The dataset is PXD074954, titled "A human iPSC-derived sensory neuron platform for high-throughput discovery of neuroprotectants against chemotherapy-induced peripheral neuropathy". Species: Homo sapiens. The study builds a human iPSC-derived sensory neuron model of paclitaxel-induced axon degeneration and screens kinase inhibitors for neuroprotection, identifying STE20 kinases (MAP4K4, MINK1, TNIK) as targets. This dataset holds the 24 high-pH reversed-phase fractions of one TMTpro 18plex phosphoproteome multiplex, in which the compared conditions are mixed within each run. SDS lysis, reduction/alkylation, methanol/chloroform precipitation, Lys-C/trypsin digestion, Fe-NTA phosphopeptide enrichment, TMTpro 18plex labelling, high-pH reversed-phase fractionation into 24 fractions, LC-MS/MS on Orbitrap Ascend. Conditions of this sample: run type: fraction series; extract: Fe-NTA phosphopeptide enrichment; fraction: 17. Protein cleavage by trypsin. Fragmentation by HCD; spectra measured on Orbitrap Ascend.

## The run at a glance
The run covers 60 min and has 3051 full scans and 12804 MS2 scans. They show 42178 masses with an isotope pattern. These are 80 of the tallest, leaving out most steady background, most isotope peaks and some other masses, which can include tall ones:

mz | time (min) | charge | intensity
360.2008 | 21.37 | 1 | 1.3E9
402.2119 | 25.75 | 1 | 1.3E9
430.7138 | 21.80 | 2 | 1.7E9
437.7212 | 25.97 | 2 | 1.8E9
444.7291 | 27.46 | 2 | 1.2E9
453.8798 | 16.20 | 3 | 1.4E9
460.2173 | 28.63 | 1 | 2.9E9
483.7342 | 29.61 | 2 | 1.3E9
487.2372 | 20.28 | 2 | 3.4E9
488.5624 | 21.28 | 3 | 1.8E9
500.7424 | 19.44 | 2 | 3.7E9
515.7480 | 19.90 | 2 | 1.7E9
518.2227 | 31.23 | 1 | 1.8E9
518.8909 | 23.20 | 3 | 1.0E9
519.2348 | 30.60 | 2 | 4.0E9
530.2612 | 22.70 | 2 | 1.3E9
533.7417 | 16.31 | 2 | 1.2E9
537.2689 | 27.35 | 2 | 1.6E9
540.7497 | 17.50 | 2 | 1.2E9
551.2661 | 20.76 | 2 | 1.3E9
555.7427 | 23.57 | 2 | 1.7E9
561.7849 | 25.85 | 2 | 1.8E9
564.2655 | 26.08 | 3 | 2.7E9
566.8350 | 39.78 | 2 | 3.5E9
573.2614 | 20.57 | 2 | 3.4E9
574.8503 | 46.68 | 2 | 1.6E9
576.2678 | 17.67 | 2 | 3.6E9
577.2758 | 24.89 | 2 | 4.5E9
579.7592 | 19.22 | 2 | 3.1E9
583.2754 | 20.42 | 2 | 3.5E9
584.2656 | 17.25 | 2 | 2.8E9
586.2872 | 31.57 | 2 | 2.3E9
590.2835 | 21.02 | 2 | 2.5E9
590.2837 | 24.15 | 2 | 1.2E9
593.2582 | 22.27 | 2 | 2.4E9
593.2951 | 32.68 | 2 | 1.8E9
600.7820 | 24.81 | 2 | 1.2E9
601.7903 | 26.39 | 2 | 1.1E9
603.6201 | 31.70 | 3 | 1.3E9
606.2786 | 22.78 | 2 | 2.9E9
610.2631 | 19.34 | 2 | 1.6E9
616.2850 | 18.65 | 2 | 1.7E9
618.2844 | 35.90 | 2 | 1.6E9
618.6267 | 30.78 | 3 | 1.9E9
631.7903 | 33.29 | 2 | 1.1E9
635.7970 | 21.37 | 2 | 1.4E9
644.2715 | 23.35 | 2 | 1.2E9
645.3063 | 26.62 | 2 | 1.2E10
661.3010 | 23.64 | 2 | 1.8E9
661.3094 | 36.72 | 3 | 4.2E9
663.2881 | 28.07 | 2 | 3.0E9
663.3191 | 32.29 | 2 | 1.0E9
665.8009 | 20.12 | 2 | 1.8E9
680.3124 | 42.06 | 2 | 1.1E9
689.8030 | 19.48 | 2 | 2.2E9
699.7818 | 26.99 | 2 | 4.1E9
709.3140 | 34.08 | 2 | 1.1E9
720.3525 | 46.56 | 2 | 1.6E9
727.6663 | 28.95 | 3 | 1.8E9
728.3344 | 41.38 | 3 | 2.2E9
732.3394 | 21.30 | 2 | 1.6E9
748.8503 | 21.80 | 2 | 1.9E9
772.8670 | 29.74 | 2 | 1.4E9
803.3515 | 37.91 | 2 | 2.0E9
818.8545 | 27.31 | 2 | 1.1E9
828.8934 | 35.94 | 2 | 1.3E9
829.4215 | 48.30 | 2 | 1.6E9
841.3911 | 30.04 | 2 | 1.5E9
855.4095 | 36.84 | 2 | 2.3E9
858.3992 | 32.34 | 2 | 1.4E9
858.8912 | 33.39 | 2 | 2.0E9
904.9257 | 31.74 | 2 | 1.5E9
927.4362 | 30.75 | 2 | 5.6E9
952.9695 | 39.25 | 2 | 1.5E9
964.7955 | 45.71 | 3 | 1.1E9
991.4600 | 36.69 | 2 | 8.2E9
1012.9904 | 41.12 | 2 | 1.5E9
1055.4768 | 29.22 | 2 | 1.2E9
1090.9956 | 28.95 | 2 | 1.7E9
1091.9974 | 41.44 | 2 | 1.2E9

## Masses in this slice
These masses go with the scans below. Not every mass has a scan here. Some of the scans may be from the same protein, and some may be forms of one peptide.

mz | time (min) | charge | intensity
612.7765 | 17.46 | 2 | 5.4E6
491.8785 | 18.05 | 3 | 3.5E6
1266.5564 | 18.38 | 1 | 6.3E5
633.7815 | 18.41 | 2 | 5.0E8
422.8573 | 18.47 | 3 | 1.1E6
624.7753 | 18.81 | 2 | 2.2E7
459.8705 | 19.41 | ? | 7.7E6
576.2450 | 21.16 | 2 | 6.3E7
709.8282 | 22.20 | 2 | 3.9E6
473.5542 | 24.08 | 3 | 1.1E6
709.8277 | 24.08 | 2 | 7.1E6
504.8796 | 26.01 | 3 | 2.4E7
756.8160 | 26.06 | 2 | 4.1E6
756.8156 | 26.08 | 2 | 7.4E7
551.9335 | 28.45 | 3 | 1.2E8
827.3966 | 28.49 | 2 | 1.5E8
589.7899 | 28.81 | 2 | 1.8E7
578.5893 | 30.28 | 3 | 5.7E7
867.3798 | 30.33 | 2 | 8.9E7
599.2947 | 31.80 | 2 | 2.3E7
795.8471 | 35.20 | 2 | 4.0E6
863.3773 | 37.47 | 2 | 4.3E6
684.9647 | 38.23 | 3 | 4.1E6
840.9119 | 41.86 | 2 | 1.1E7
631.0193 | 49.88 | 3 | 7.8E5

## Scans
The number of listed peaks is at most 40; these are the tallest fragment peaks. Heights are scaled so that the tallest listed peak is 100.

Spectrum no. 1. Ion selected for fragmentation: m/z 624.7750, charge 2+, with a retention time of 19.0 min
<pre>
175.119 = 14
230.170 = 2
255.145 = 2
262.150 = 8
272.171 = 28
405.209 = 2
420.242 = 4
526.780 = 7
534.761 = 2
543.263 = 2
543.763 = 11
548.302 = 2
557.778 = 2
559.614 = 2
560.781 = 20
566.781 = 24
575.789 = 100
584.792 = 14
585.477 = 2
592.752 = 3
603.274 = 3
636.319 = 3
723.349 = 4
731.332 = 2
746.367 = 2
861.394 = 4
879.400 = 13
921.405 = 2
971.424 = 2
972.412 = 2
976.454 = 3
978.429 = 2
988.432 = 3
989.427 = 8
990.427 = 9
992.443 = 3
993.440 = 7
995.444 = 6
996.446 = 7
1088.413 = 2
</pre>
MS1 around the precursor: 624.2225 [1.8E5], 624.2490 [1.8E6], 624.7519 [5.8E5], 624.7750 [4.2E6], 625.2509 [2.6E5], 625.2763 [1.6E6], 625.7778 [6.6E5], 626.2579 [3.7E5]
Fragment annotation:
y1 175.119
y2-17 255.145
y2 272.171
b1 420.242
parent-98(2+) 575.789
b3 636.319
b4 723.349
y7-98 731.332
b6-98 879.400
b7-98 976.454
What it could be: {"(tmtpro)-DSESSS(ph)PR": "strong, 90%", "(tmtpro)-DSESS(ph)SPR": "very weak, 10%"}
Positional isomers that this scan does not fully resolve.
Source protein: Ankyrin repeat domain-containing protein 12 (ANKRD12, Q6UB98)

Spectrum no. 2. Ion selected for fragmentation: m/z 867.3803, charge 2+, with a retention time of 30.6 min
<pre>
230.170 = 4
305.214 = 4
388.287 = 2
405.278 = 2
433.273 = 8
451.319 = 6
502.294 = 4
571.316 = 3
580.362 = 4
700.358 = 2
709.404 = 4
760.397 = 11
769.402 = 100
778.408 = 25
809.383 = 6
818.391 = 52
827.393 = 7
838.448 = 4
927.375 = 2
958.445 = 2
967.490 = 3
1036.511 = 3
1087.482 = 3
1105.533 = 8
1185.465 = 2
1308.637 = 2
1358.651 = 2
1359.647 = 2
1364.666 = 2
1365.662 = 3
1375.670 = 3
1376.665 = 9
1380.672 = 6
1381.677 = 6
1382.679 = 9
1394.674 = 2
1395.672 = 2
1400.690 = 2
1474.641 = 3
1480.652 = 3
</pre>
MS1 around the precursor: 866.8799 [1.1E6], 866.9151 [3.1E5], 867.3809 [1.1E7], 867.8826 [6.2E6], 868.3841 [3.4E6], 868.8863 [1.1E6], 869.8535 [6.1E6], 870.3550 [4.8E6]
Fragment annotation:
cleaved tag 305.214
a1 405.278
b1 433.273
y1 451.319
b2-98 502.294
y2 580.362
y3 709.404
parent-98(2+) 818.391
y4 838.448
b5-98 927.375
y5 967.490
y6-98 1036.511
b7-98 1185.465
What it could be: {"(tmtpro)-QS(ph)S(ph)EEEEK(tmtpro)": "very strong, 99%"}
Source protein: Zinc transporter SLC39A7 (SLC39A7, Q92504)

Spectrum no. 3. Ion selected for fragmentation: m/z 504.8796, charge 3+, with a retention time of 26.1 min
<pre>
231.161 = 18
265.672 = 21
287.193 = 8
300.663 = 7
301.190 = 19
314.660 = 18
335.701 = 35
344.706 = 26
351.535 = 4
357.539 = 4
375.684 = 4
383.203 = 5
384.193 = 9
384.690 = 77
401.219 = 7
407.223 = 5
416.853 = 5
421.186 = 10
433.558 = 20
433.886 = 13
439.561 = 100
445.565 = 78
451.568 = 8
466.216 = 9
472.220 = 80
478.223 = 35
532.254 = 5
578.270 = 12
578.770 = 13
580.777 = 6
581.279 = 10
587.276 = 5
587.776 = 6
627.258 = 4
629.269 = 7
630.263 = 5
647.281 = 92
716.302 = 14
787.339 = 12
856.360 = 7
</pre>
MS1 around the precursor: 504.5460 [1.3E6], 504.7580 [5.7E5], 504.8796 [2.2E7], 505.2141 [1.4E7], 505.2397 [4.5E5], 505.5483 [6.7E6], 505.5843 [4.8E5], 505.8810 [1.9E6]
Fragment annotation:
b1(2+) 231.161
b2-98(2+) 265.672
b3-98(2+) 301.190
b2(2+) 314.660
internal-PER 383.203
b4-98(2+) 384.690
y3 421.186
parent-98(3+) 472.220
y5-18 629.269
y5-17 630.263
y5 647.281
y6-98 716.302
y7-98 787.339
What it could be: {"(tmtpro)-RS(ph)AS(ph)PERMD": "very strong, 99%"}
Source protein: Serine/arginine-rich splicing factor 7 (SRSF7, Q16629)

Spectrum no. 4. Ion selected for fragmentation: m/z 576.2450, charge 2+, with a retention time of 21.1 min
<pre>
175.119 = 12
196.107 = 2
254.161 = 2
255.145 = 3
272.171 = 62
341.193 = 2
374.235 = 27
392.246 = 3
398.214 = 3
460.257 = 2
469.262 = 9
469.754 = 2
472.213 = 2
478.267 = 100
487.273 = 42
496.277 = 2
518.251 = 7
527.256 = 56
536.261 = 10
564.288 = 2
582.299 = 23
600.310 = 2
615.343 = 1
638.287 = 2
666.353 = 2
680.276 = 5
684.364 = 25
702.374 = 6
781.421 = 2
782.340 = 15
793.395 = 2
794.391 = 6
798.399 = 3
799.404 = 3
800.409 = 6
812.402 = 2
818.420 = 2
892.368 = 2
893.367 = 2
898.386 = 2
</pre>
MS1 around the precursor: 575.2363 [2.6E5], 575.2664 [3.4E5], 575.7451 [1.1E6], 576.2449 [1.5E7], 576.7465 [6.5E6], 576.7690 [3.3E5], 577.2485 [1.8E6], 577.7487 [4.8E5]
Fragment annotation:
y1 175.119
y2-18 254.161
y2-17 255.145
y2 272.171
y3-98 341.193
y4-98 398.214
b1 472.213
parent-98(2+) 527.256
y6-98 582.299
b4-98 615.343
b3-18 638.287
y6 680.276
b5-98 782.340
What it could be: {"(tmtpro)-S(ph)PSGS(ph)PR": "very strong, 99%"}
Source protein: Serine/arginine-rich splicing factor 7 (SRSF7, Q16629)

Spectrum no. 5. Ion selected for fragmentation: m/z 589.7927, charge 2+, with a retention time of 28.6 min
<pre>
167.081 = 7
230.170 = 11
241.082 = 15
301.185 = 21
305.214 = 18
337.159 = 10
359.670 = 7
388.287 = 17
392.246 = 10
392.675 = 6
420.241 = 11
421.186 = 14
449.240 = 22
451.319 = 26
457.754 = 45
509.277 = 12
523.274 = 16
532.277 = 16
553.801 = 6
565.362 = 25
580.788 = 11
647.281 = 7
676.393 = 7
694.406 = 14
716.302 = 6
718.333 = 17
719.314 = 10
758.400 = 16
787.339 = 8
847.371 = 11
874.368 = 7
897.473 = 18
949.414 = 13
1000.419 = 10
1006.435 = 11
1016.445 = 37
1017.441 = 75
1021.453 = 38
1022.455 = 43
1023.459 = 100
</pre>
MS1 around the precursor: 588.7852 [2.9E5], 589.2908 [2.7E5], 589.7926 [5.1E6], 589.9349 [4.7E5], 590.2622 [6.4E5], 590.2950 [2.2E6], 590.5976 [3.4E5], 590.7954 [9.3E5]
Fragment annotation:
cleaved tag 305.214
b1 392.246
y3 421.186
b6-17(2+) 449.240
b6(2+) 457.754
b7(2+) 523.274
parent-18(2+) 580.788
y5 647.281
y6 716.302
b5 758.400
y7 787.339
b6-17 897.473
What it could be: {"(tmtpro)-SAS(-h2o)PERMD": "strong, 90%"}
Source protein: Serine/arginine-rich splicing factor 7 (SRSF7, Q16629)

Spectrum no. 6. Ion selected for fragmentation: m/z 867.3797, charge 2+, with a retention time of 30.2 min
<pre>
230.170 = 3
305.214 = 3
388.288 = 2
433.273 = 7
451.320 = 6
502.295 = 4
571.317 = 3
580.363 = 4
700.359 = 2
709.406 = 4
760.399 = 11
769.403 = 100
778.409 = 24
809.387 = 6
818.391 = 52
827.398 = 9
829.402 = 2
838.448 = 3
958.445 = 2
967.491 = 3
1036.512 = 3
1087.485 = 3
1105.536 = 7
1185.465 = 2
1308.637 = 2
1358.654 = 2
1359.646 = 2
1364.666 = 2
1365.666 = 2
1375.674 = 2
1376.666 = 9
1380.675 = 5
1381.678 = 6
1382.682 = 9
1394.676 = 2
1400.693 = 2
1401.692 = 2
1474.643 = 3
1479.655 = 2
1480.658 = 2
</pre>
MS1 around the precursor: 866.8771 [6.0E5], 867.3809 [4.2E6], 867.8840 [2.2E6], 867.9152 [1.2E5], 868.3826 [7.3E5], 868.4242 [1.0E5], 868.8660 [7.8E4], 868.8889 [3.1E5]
The same precursor as scan 2 and at about the same time. The peaks in common include scan 2's b1, y1, y2, y3, y4 and y5.
Fragment annotation:
cleaved tag 305.214
b1 433.273
y1 451.320
b2-98 502.295
y2 580.363
y3 709.406
parent-98(2+) 818.391
y4 838.448
y5 967.491
y6-98 1036.512
b7-98 1185.465
What it could be: {"(tmtpro)-QS(ph)S(ph)EEEEK(tmtpro)": "very strong, 99%"}
Source protein: Zinc transporter SLC39A7 (SLC39A7, Q92504)

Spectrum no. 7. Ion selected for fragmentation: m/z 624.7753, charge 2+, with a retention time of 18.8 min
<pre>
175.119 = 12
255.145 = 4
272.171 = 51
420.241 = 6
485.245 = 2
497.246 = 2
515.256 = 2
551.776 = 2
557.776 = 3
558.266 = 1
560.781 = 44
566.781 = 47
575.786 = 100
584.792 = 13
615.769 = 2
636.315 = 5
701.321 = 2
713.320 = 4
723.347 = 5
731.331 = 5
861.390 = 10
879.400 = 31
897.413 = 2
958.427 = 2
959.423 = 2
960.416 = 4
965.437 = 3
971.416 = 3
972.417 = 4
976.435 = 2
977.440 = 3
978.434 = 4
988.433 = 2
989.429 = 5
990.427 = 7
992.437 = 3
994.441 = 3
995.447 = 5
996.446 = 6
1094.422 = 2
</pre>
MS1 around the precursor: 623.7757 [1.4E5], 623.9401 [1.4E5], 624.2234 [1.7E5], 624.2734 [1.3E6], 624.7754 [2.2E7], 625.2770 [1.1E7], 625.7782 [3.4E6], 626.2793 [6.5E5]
The same precursor as scan 1 and at about the same time. The peaks in common include that scan's b1, b3, b4, y1 and y2.
Fragment annotation:
y1 175.119
y2-17 255.145
y2 272.171
b1 420.241
y5-98 515.256
parent-98(2+) 575.786
parent-18(2+) 615.769
b3 636.315
b4 723.347
y7-98 731.331
b6-98 879.400
What it could be: {"(tmtpro)-DSESSS(ph)PR": "strong, 95%"}
Source protein: Ankyrin repeat domain-containing protein 12 (ANKRD12, Q6UB98)

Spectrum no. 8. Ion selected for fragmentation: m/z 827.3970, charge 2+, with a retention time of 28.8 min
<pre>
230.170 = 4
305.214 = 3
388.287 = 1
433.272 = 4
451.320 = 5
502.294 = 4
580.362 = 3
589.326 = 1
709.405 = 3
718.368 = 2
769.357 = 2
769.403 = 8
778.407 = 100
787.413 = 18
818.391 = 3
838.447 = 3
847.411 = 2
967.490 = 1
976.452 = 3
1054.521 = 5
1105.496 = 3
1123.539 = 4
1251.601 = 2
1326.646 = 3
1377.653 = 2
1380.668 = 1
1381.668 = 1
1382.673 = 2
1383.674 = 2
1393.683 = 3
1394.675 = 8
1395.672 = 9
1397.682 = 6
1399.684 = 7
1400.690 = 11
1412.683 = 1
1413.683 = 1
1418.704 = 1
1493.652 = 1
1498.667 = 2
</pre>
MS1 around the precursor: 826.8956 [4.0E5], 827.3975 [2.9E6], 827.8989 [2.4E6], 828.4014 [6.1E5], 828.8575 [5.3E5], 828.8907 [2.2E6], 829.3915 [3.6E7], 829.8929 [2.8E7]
Against scan 6, the neutral mass is about 79.97 Da lighter. Recurring here: that scan's b1, y1, y2, y3, y4 and y5.
Fragment annotation:
cleaved tag 305.214
b1 433.272
y1 451.320
b2-98 502.294
y2 580.362
b3-98 589.326
y3 709.405
b4-98 718.368
parent-98(2+) 778.407
parent-18(2+) 818.391
y4 838.447
b5-98 847.411
y5 967.490
b6-98 976.452
y6 1054.521
b7-98 1105.496
y7-98 1123.539
What it could be: {"(tmtpro)-QS(ph)SEEEEK(tmtpro)": "very strong, 98%"}
Source protein: Zinc transporter SLC39A7 (SLC39A7, Q92504)

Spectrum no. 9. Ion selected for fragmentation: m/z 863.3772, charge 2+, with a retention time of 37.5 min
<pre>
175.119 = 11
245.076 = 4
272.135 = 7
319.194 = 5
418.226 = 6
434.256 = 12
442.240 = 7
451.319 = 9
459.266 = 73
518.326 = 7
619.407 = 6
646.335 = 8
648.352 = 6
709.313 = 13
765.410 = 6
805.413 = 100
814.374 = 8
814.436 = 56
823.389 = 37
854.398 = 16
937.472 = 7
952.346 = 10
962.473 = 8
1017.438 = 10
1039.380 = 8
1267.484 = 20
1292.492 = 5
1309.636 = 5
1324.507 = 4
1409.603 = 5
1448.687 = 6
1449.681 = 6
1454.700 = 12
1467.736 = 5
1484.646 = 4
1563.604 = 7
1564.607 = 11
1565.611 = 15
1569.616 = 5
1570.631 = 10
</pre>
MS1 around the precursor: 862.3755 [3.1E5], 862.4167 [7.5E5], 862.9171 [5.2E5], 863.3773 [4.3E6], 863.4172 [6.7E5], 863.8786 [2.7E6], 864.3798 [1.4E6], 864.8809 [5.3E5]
Fragment annotation:
y1 175.119
y2-17 272.135
b1 434.256
y4-17 442.240
y4 459.266
b3 709.313
b4 952.346
y8 1017.438
b5 1039.380
b7 1267.484
y10 1292.492
b8 1324.507
What it could be: {"(tmtpro)-EC(cam)DY(ph)SIDGINR": "very strong, 99%"}
Source protein: Talin-2 (TLN2, Q9Y4G6)

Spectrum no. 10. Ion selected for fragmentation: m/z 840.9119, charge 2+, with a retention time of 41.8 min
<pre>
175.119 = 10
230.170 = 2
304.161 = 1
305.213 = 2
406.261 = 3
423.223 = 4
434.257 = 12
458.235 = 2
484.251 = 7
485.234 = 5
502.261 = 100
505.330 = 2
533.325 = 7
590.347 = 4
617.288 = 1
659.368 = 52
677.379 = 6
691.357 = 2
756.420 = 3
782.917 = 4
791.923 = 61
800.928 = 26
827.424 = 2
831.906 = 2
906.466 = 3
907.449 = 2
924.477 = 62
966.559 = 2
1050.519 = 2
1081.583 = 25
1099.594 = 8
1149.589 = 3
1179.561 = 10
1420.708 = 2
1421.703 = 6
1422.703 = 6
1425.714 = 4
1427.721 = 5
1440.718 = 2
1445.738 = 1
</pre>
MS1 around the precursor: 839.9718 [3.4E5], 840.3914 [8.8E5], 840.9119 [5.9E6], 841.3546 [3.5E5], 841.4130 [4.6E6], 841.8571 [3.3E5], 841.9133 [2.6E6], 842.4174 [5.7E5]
Fragment annotation:
y1 175.119
y2 304.161
cleaved tag 305.213
a1 406.261
internal-PPLD 423.223
b1 434.257
y4-18 484.251
y4-17 485.234
y4 502.261
a2 505.330
b2 533.325
b3 590.347
y5 617.288
b4-98 659.368
b5-98 756.420
parent-98(2+) 791.923
y7 827.424
parent-18(2+) 831.906
y8-18 906.466
y8-17 907.449
y8 924.477
b7-98 966.559
y10-98 1050.519
b8-98 1081.583
y11-98 1149.589
b8 1179.561
What it could be: {"(tmtpro)-EVGS(ph)PPLDPTER": "very strong, 99%"}
Source protein: KIF-binding protein (KIFBP, Q96EK5)

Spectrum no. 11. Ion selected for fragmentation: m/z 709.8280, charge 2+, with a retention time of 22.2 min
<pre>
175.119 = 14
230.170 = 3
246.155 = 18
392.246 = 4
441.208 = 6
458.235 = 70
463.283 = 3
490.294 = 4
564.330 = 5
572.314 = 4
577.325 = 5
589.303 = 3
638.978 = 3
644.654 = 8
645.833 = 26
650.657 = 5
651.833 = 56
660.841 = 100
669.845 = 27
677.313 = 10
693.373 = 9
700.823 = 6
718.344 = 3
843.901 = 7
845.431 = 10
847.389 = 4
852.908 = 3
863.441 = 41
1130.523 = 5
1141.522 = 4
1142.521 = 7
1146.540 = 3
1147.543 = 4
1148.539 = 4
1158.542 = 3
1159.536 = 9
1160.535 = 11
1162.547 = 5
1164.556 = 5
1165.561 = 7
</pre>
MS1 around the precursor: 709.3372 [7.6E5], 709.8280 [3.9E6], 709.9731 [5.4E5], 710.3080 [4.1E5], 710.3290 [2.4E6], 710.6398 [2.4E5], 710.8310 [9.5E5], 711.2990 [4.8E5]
Fragment annotation:
y1 175.119
b1 392.246
y4-17 441.208
y4 458.235
b2 463.283
b3 564.330
parent-98(2+) 660.841
b4 693.373
parent-18(2+) 700.823
b6-98 863.441
What it could be: {"(tmtpro)-SATEST(ph)PGER": "moderate, 75%", "(tmtpro)-SATES(ph)TPGER": "very weak, 20%"}
Positional isomers that this scan does not fully resolve.
Source protein: Chromodomain-helicase-DNA-binding protein 3 (CHD3, Q12873)

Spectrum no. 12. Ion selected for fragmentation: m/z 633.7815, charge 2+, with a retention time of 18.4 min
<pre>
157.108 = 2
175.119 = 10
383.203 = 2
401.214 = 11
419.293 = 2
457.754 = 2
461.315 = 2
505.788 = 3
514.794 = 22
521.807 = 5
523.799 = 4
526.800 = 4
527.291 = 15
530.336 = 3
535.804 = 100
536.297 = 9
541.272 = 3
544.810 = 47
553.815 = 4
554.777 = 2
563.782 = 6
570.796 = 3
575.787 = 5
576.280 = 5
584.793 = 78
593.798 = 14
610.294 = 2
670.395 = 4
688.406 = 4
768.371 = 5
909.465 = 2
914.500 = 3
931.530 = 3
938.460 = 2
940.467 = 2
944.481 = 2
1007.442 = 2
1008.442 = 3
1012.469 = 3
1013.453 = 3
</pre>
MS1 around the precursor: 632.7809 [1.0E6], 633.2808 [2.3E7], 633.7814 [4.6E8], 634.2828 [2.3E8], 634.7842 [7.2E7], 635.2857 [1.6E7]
Fragment annotation:
y1-18 157.108
y1 175.119
y3-18 383.203
y3 401.214
b1 461.315
b2-98 530.336
y5-98 541.272
parent-98(2+) 584.793
b2-18 610.294
b4-98 768.371
What it could be: {"(tmtpro)-RS(ph)AS(ph)PER": "very strong, 98%"}
Source protein: Serine/arginine-rich splicing factor 7 (SRSF7, Q16629)

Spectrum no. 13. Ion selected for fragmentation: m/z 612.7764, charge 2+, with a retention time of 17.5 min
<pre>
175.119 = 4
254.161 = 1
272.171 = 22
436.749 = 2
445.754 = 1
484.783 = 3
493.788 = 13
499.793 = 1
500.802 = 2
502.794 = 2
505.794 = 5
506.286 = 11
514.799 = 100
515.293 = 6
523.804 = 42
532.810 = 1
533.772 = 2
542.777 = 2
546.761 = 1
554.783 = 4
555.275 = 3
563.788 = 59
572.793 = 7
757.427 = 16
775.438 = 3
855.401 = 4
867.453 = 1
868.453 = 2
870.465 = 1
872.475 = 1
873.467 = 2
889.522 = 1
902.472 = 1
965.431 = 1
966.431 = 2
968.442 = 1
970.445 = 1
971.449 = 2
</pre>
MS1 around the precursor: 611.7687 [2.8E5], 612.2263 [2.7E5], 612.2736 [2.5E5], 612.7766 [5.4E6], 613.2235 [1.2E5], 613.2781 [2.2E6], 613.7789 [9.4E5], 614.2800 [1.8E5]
Fragment annotation:
y1 175.119
y2-18 254.161
y2 272.171
parent-98(2+) 563.788
b5-98 855.401
What it could be: {"(tmtpro)-S(ph)RSAS(ph)PR": "moderate, 70%", "(tmtpro)-SRS(ph)AS(ph)PR": "very weak, 15%"}
Positional isomers that this scan does not fully resolve.
Source protein: Serine/arginine-rich splicing factor 7 (SRSF7, Q16629)

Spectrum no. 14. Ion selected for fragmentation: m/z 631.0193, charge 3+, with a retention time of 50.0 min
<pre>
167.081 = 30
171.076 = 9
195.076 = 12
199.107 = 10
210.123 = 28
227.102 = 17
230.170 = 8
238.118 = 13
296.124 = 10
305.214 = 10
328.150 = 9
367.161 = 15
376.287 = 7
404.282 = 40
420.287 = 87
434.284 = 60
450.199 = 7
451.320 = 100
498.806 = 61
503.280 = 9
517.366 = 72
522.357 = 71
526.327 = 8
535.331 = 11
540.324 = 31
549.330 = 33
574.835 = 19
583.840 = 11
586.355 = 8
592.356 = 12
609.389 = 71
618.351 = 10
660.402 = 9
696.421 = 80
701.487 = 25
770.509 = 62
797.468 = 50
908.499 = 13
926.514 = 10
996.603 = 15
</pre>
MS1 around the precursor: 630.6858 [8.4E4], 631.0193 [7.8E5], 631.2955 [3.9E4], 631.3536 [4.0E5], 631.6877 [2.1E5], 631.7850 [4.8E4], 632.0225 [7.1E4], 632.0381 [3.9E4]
Fragment annotation:
internal-PE-28 199.107
internal-PE 227.102
cleaved tag 305.214
internal-PET 328.150
a1 376.287
b1 404.282
y1 451.320
y7-18(2+) 503.280
b2 517.366
y2 522.357
y3-17 592.356
y3 609.389
y4 696.421
b4 701.487
b5-98 770.509
y5 797.468
y6-18 908.499
y6 926.514
b7-98 996.603
What it could be: {"(tmtpro)-VILAS(ph)PETSSAK(tmtpro)": "very strong, 99%"}
Source protein: Nuclear receptor subfamily 2 group C member 2 (NR2C2, P49116)

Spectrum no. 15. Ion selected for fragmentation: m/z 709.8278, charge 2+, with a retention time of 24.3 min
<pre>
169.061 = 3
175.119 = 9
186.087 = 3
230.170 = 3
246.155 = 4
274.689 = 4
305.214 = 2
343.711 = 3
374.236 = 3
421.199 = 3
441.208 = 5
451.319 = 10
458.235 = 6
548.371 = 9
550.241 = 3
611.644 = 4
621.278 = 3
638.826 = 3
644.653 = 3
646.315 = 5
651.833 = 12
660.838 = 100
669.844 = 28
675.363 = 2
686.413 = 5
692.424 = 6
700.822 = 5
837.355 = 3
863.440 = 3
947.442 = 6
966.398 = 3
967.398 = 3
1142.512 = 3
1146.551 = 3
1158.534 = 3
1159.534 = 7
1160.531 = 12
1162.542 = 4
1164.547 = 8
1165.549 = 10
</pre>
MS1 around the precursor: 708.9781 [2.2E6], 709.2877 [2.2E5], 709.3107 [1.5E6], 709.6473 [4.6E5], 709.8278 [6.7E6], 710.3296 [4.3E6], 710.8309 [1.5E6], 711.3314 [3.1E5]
Fragment annotation:
y1 175.119
cleaved tag 305.214
y4-17 441.208
y4 458.235
y6 646.315
parent-98(2+) 660.838
b4-98 675.363
parent-18(2+) 700.822
b6-98 863.440
y9 947.442
b9-98 1146.551
What it could be: {"(tmtpro)-S(ph)ATESTPGER": "strong, 90%"}
Source protein: Chromodomain-helicase-DNA-binding protein 3 (CHD3, Q12873)

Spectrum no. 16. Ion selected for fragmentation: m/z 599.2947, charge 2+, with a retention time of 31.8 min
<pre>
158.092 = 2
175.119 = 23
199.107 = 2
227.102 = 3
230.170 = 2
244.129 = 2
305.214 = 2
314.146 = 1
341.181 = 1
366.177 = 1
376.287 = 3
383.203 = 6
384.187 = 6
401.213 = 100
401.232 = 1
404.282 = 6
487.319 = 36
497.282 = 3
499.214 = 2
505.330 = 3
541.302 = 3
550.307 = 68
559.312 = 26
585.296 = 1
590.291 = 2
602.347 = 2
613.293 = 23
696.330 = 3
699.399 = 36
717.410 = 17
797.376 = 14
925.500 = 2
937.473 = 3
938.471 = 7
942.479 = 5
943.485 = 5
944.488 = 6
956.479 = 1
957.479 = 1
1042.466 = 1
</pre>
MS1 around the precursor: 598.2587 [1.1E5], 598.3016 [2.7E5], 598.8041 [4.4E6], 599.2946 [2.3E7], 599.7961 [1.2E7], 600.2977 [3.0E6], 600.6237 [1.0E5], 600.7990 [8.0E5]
Fragment annotation:
y1-17 158.092
y1 175.119
internal-PE-28 199.107
internal-PE 227.102
cleaved tag 305.214
a1 376.287
y3-18 383.203
y3-17 384.187
y3 401.213
b1 404.282
b2-98 487.319
y4-17 499.214
parent-98(2+) 550.307
b2 585.296
parent-18(2+) 590.291
y5 613.293
y6-98 696.330
b4-98 699.399
b4 797.376
b6-98 925.500
What it could be: {"(tmtpro)-VT(ph)PDPER": "very strong, 98%"}
Source protein: Signal recognition particle subunit SRP72 (SRP72, O76094)

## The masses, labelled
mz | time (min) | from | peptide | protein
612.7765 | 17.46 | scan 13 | (tmtpro)-S(ph)RSAS(ph)PR (site uncertain) | SRSF7
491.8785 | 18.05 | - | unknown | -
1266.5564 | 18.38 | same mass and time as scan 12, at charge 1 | (tmtpro)-RS(ph)AS(ph)PER | SRSF7
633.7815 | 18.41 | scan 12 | (tmtpro)-RS(ph)AS(ph)PER | SRSF7
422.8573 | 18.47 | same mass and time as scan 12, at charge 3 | (tmtpro)-RS(ph)AS(ph)PER | SRSF7
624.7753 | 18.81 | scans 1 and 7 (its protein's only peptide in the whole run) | (tmtpro)-DSESSS(ph)PR | ANKRD12 (rests on one peptide)
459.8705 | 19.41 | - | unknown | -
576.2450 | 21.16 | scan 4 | (tmtpro)-S(ph)PSGS(ph)PR | SRSF7
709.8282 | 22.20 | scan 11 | (tmtpro)-SATEST(ph)PGER (site uncertain) | CHD3
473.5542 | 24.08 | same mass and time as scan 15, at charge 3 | (tmtpro)-S(ph)ATESTPGER | CHD3
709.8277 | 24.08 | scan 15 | (tmtpro)-S(ph)ATESTPGER | CHD3
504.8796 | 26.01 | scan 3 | (tmtpro)-RS(ph)AS(ph)PERMD | SRSF7
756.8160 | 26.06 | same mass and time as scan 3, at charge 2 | (tmtpro)-RS(ph)AS(ph)PERMD | SRSF7
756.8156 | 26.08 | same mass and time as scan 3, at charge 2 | (tmtpro)-RS(ph)AS(ph)PERMD | SRSF7
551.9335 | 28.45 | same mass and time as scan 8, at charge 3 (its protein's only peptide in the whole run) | (tmtpro)-QS(ph)SEEEEK(tmtpro) | SLC39A7 (rests on one peptide)
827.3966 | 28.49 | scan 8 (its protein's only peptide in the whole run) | (tmtpro)-QS(ph)SEEEEK(tmtpro) | SLC39A7 (rests on one peptide)
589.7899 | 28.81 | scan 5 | (tmtpro)-SAS(-h2o)PERMD | SRSF7
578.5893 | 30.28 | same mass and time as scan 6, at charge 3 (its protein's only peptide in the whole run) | (tmtpro)-QS(ph)S(ph)EEEEK(tmtpro) | SLC39A7 (rests on one peptide)
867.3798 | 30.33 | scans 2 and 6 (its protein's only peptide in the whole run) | (tmtpro)-QS(ph)S(ph)EEEEK(tmtpro) | SLC39A7 (rests on one peptide)
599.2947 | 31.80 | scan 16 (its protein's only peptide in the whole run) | (tmtpro)-VT(ph)PDPER | SRP72 (rests on one peptide)
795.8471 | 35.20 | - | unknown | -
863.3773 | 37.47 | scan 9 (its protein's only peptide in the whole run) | (tmtpro)-EC(cam)DY(ph)SIDGINR | TLN2 (rests on one peptide)
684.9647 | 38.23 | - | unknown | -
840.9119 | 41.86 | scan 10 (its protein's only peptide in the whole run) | (tmtpro)-EVGS(ph)PPLDPTER | KIFBP (rests on one peptide)
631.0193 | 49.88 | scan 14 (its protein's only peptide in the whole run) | (tmtpro)-VILAS(ph)PETSSAK(tmtpro) | NR2C2 (rests on one peptide)

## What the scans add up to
- Scans 3, 4, 5, 12 and 13: 5 peptides of Serine/arginine-rich splicing factor 7 (SRSF7, Q16629). These scans cover residues 155-161 and 223-238 of its 238 residues.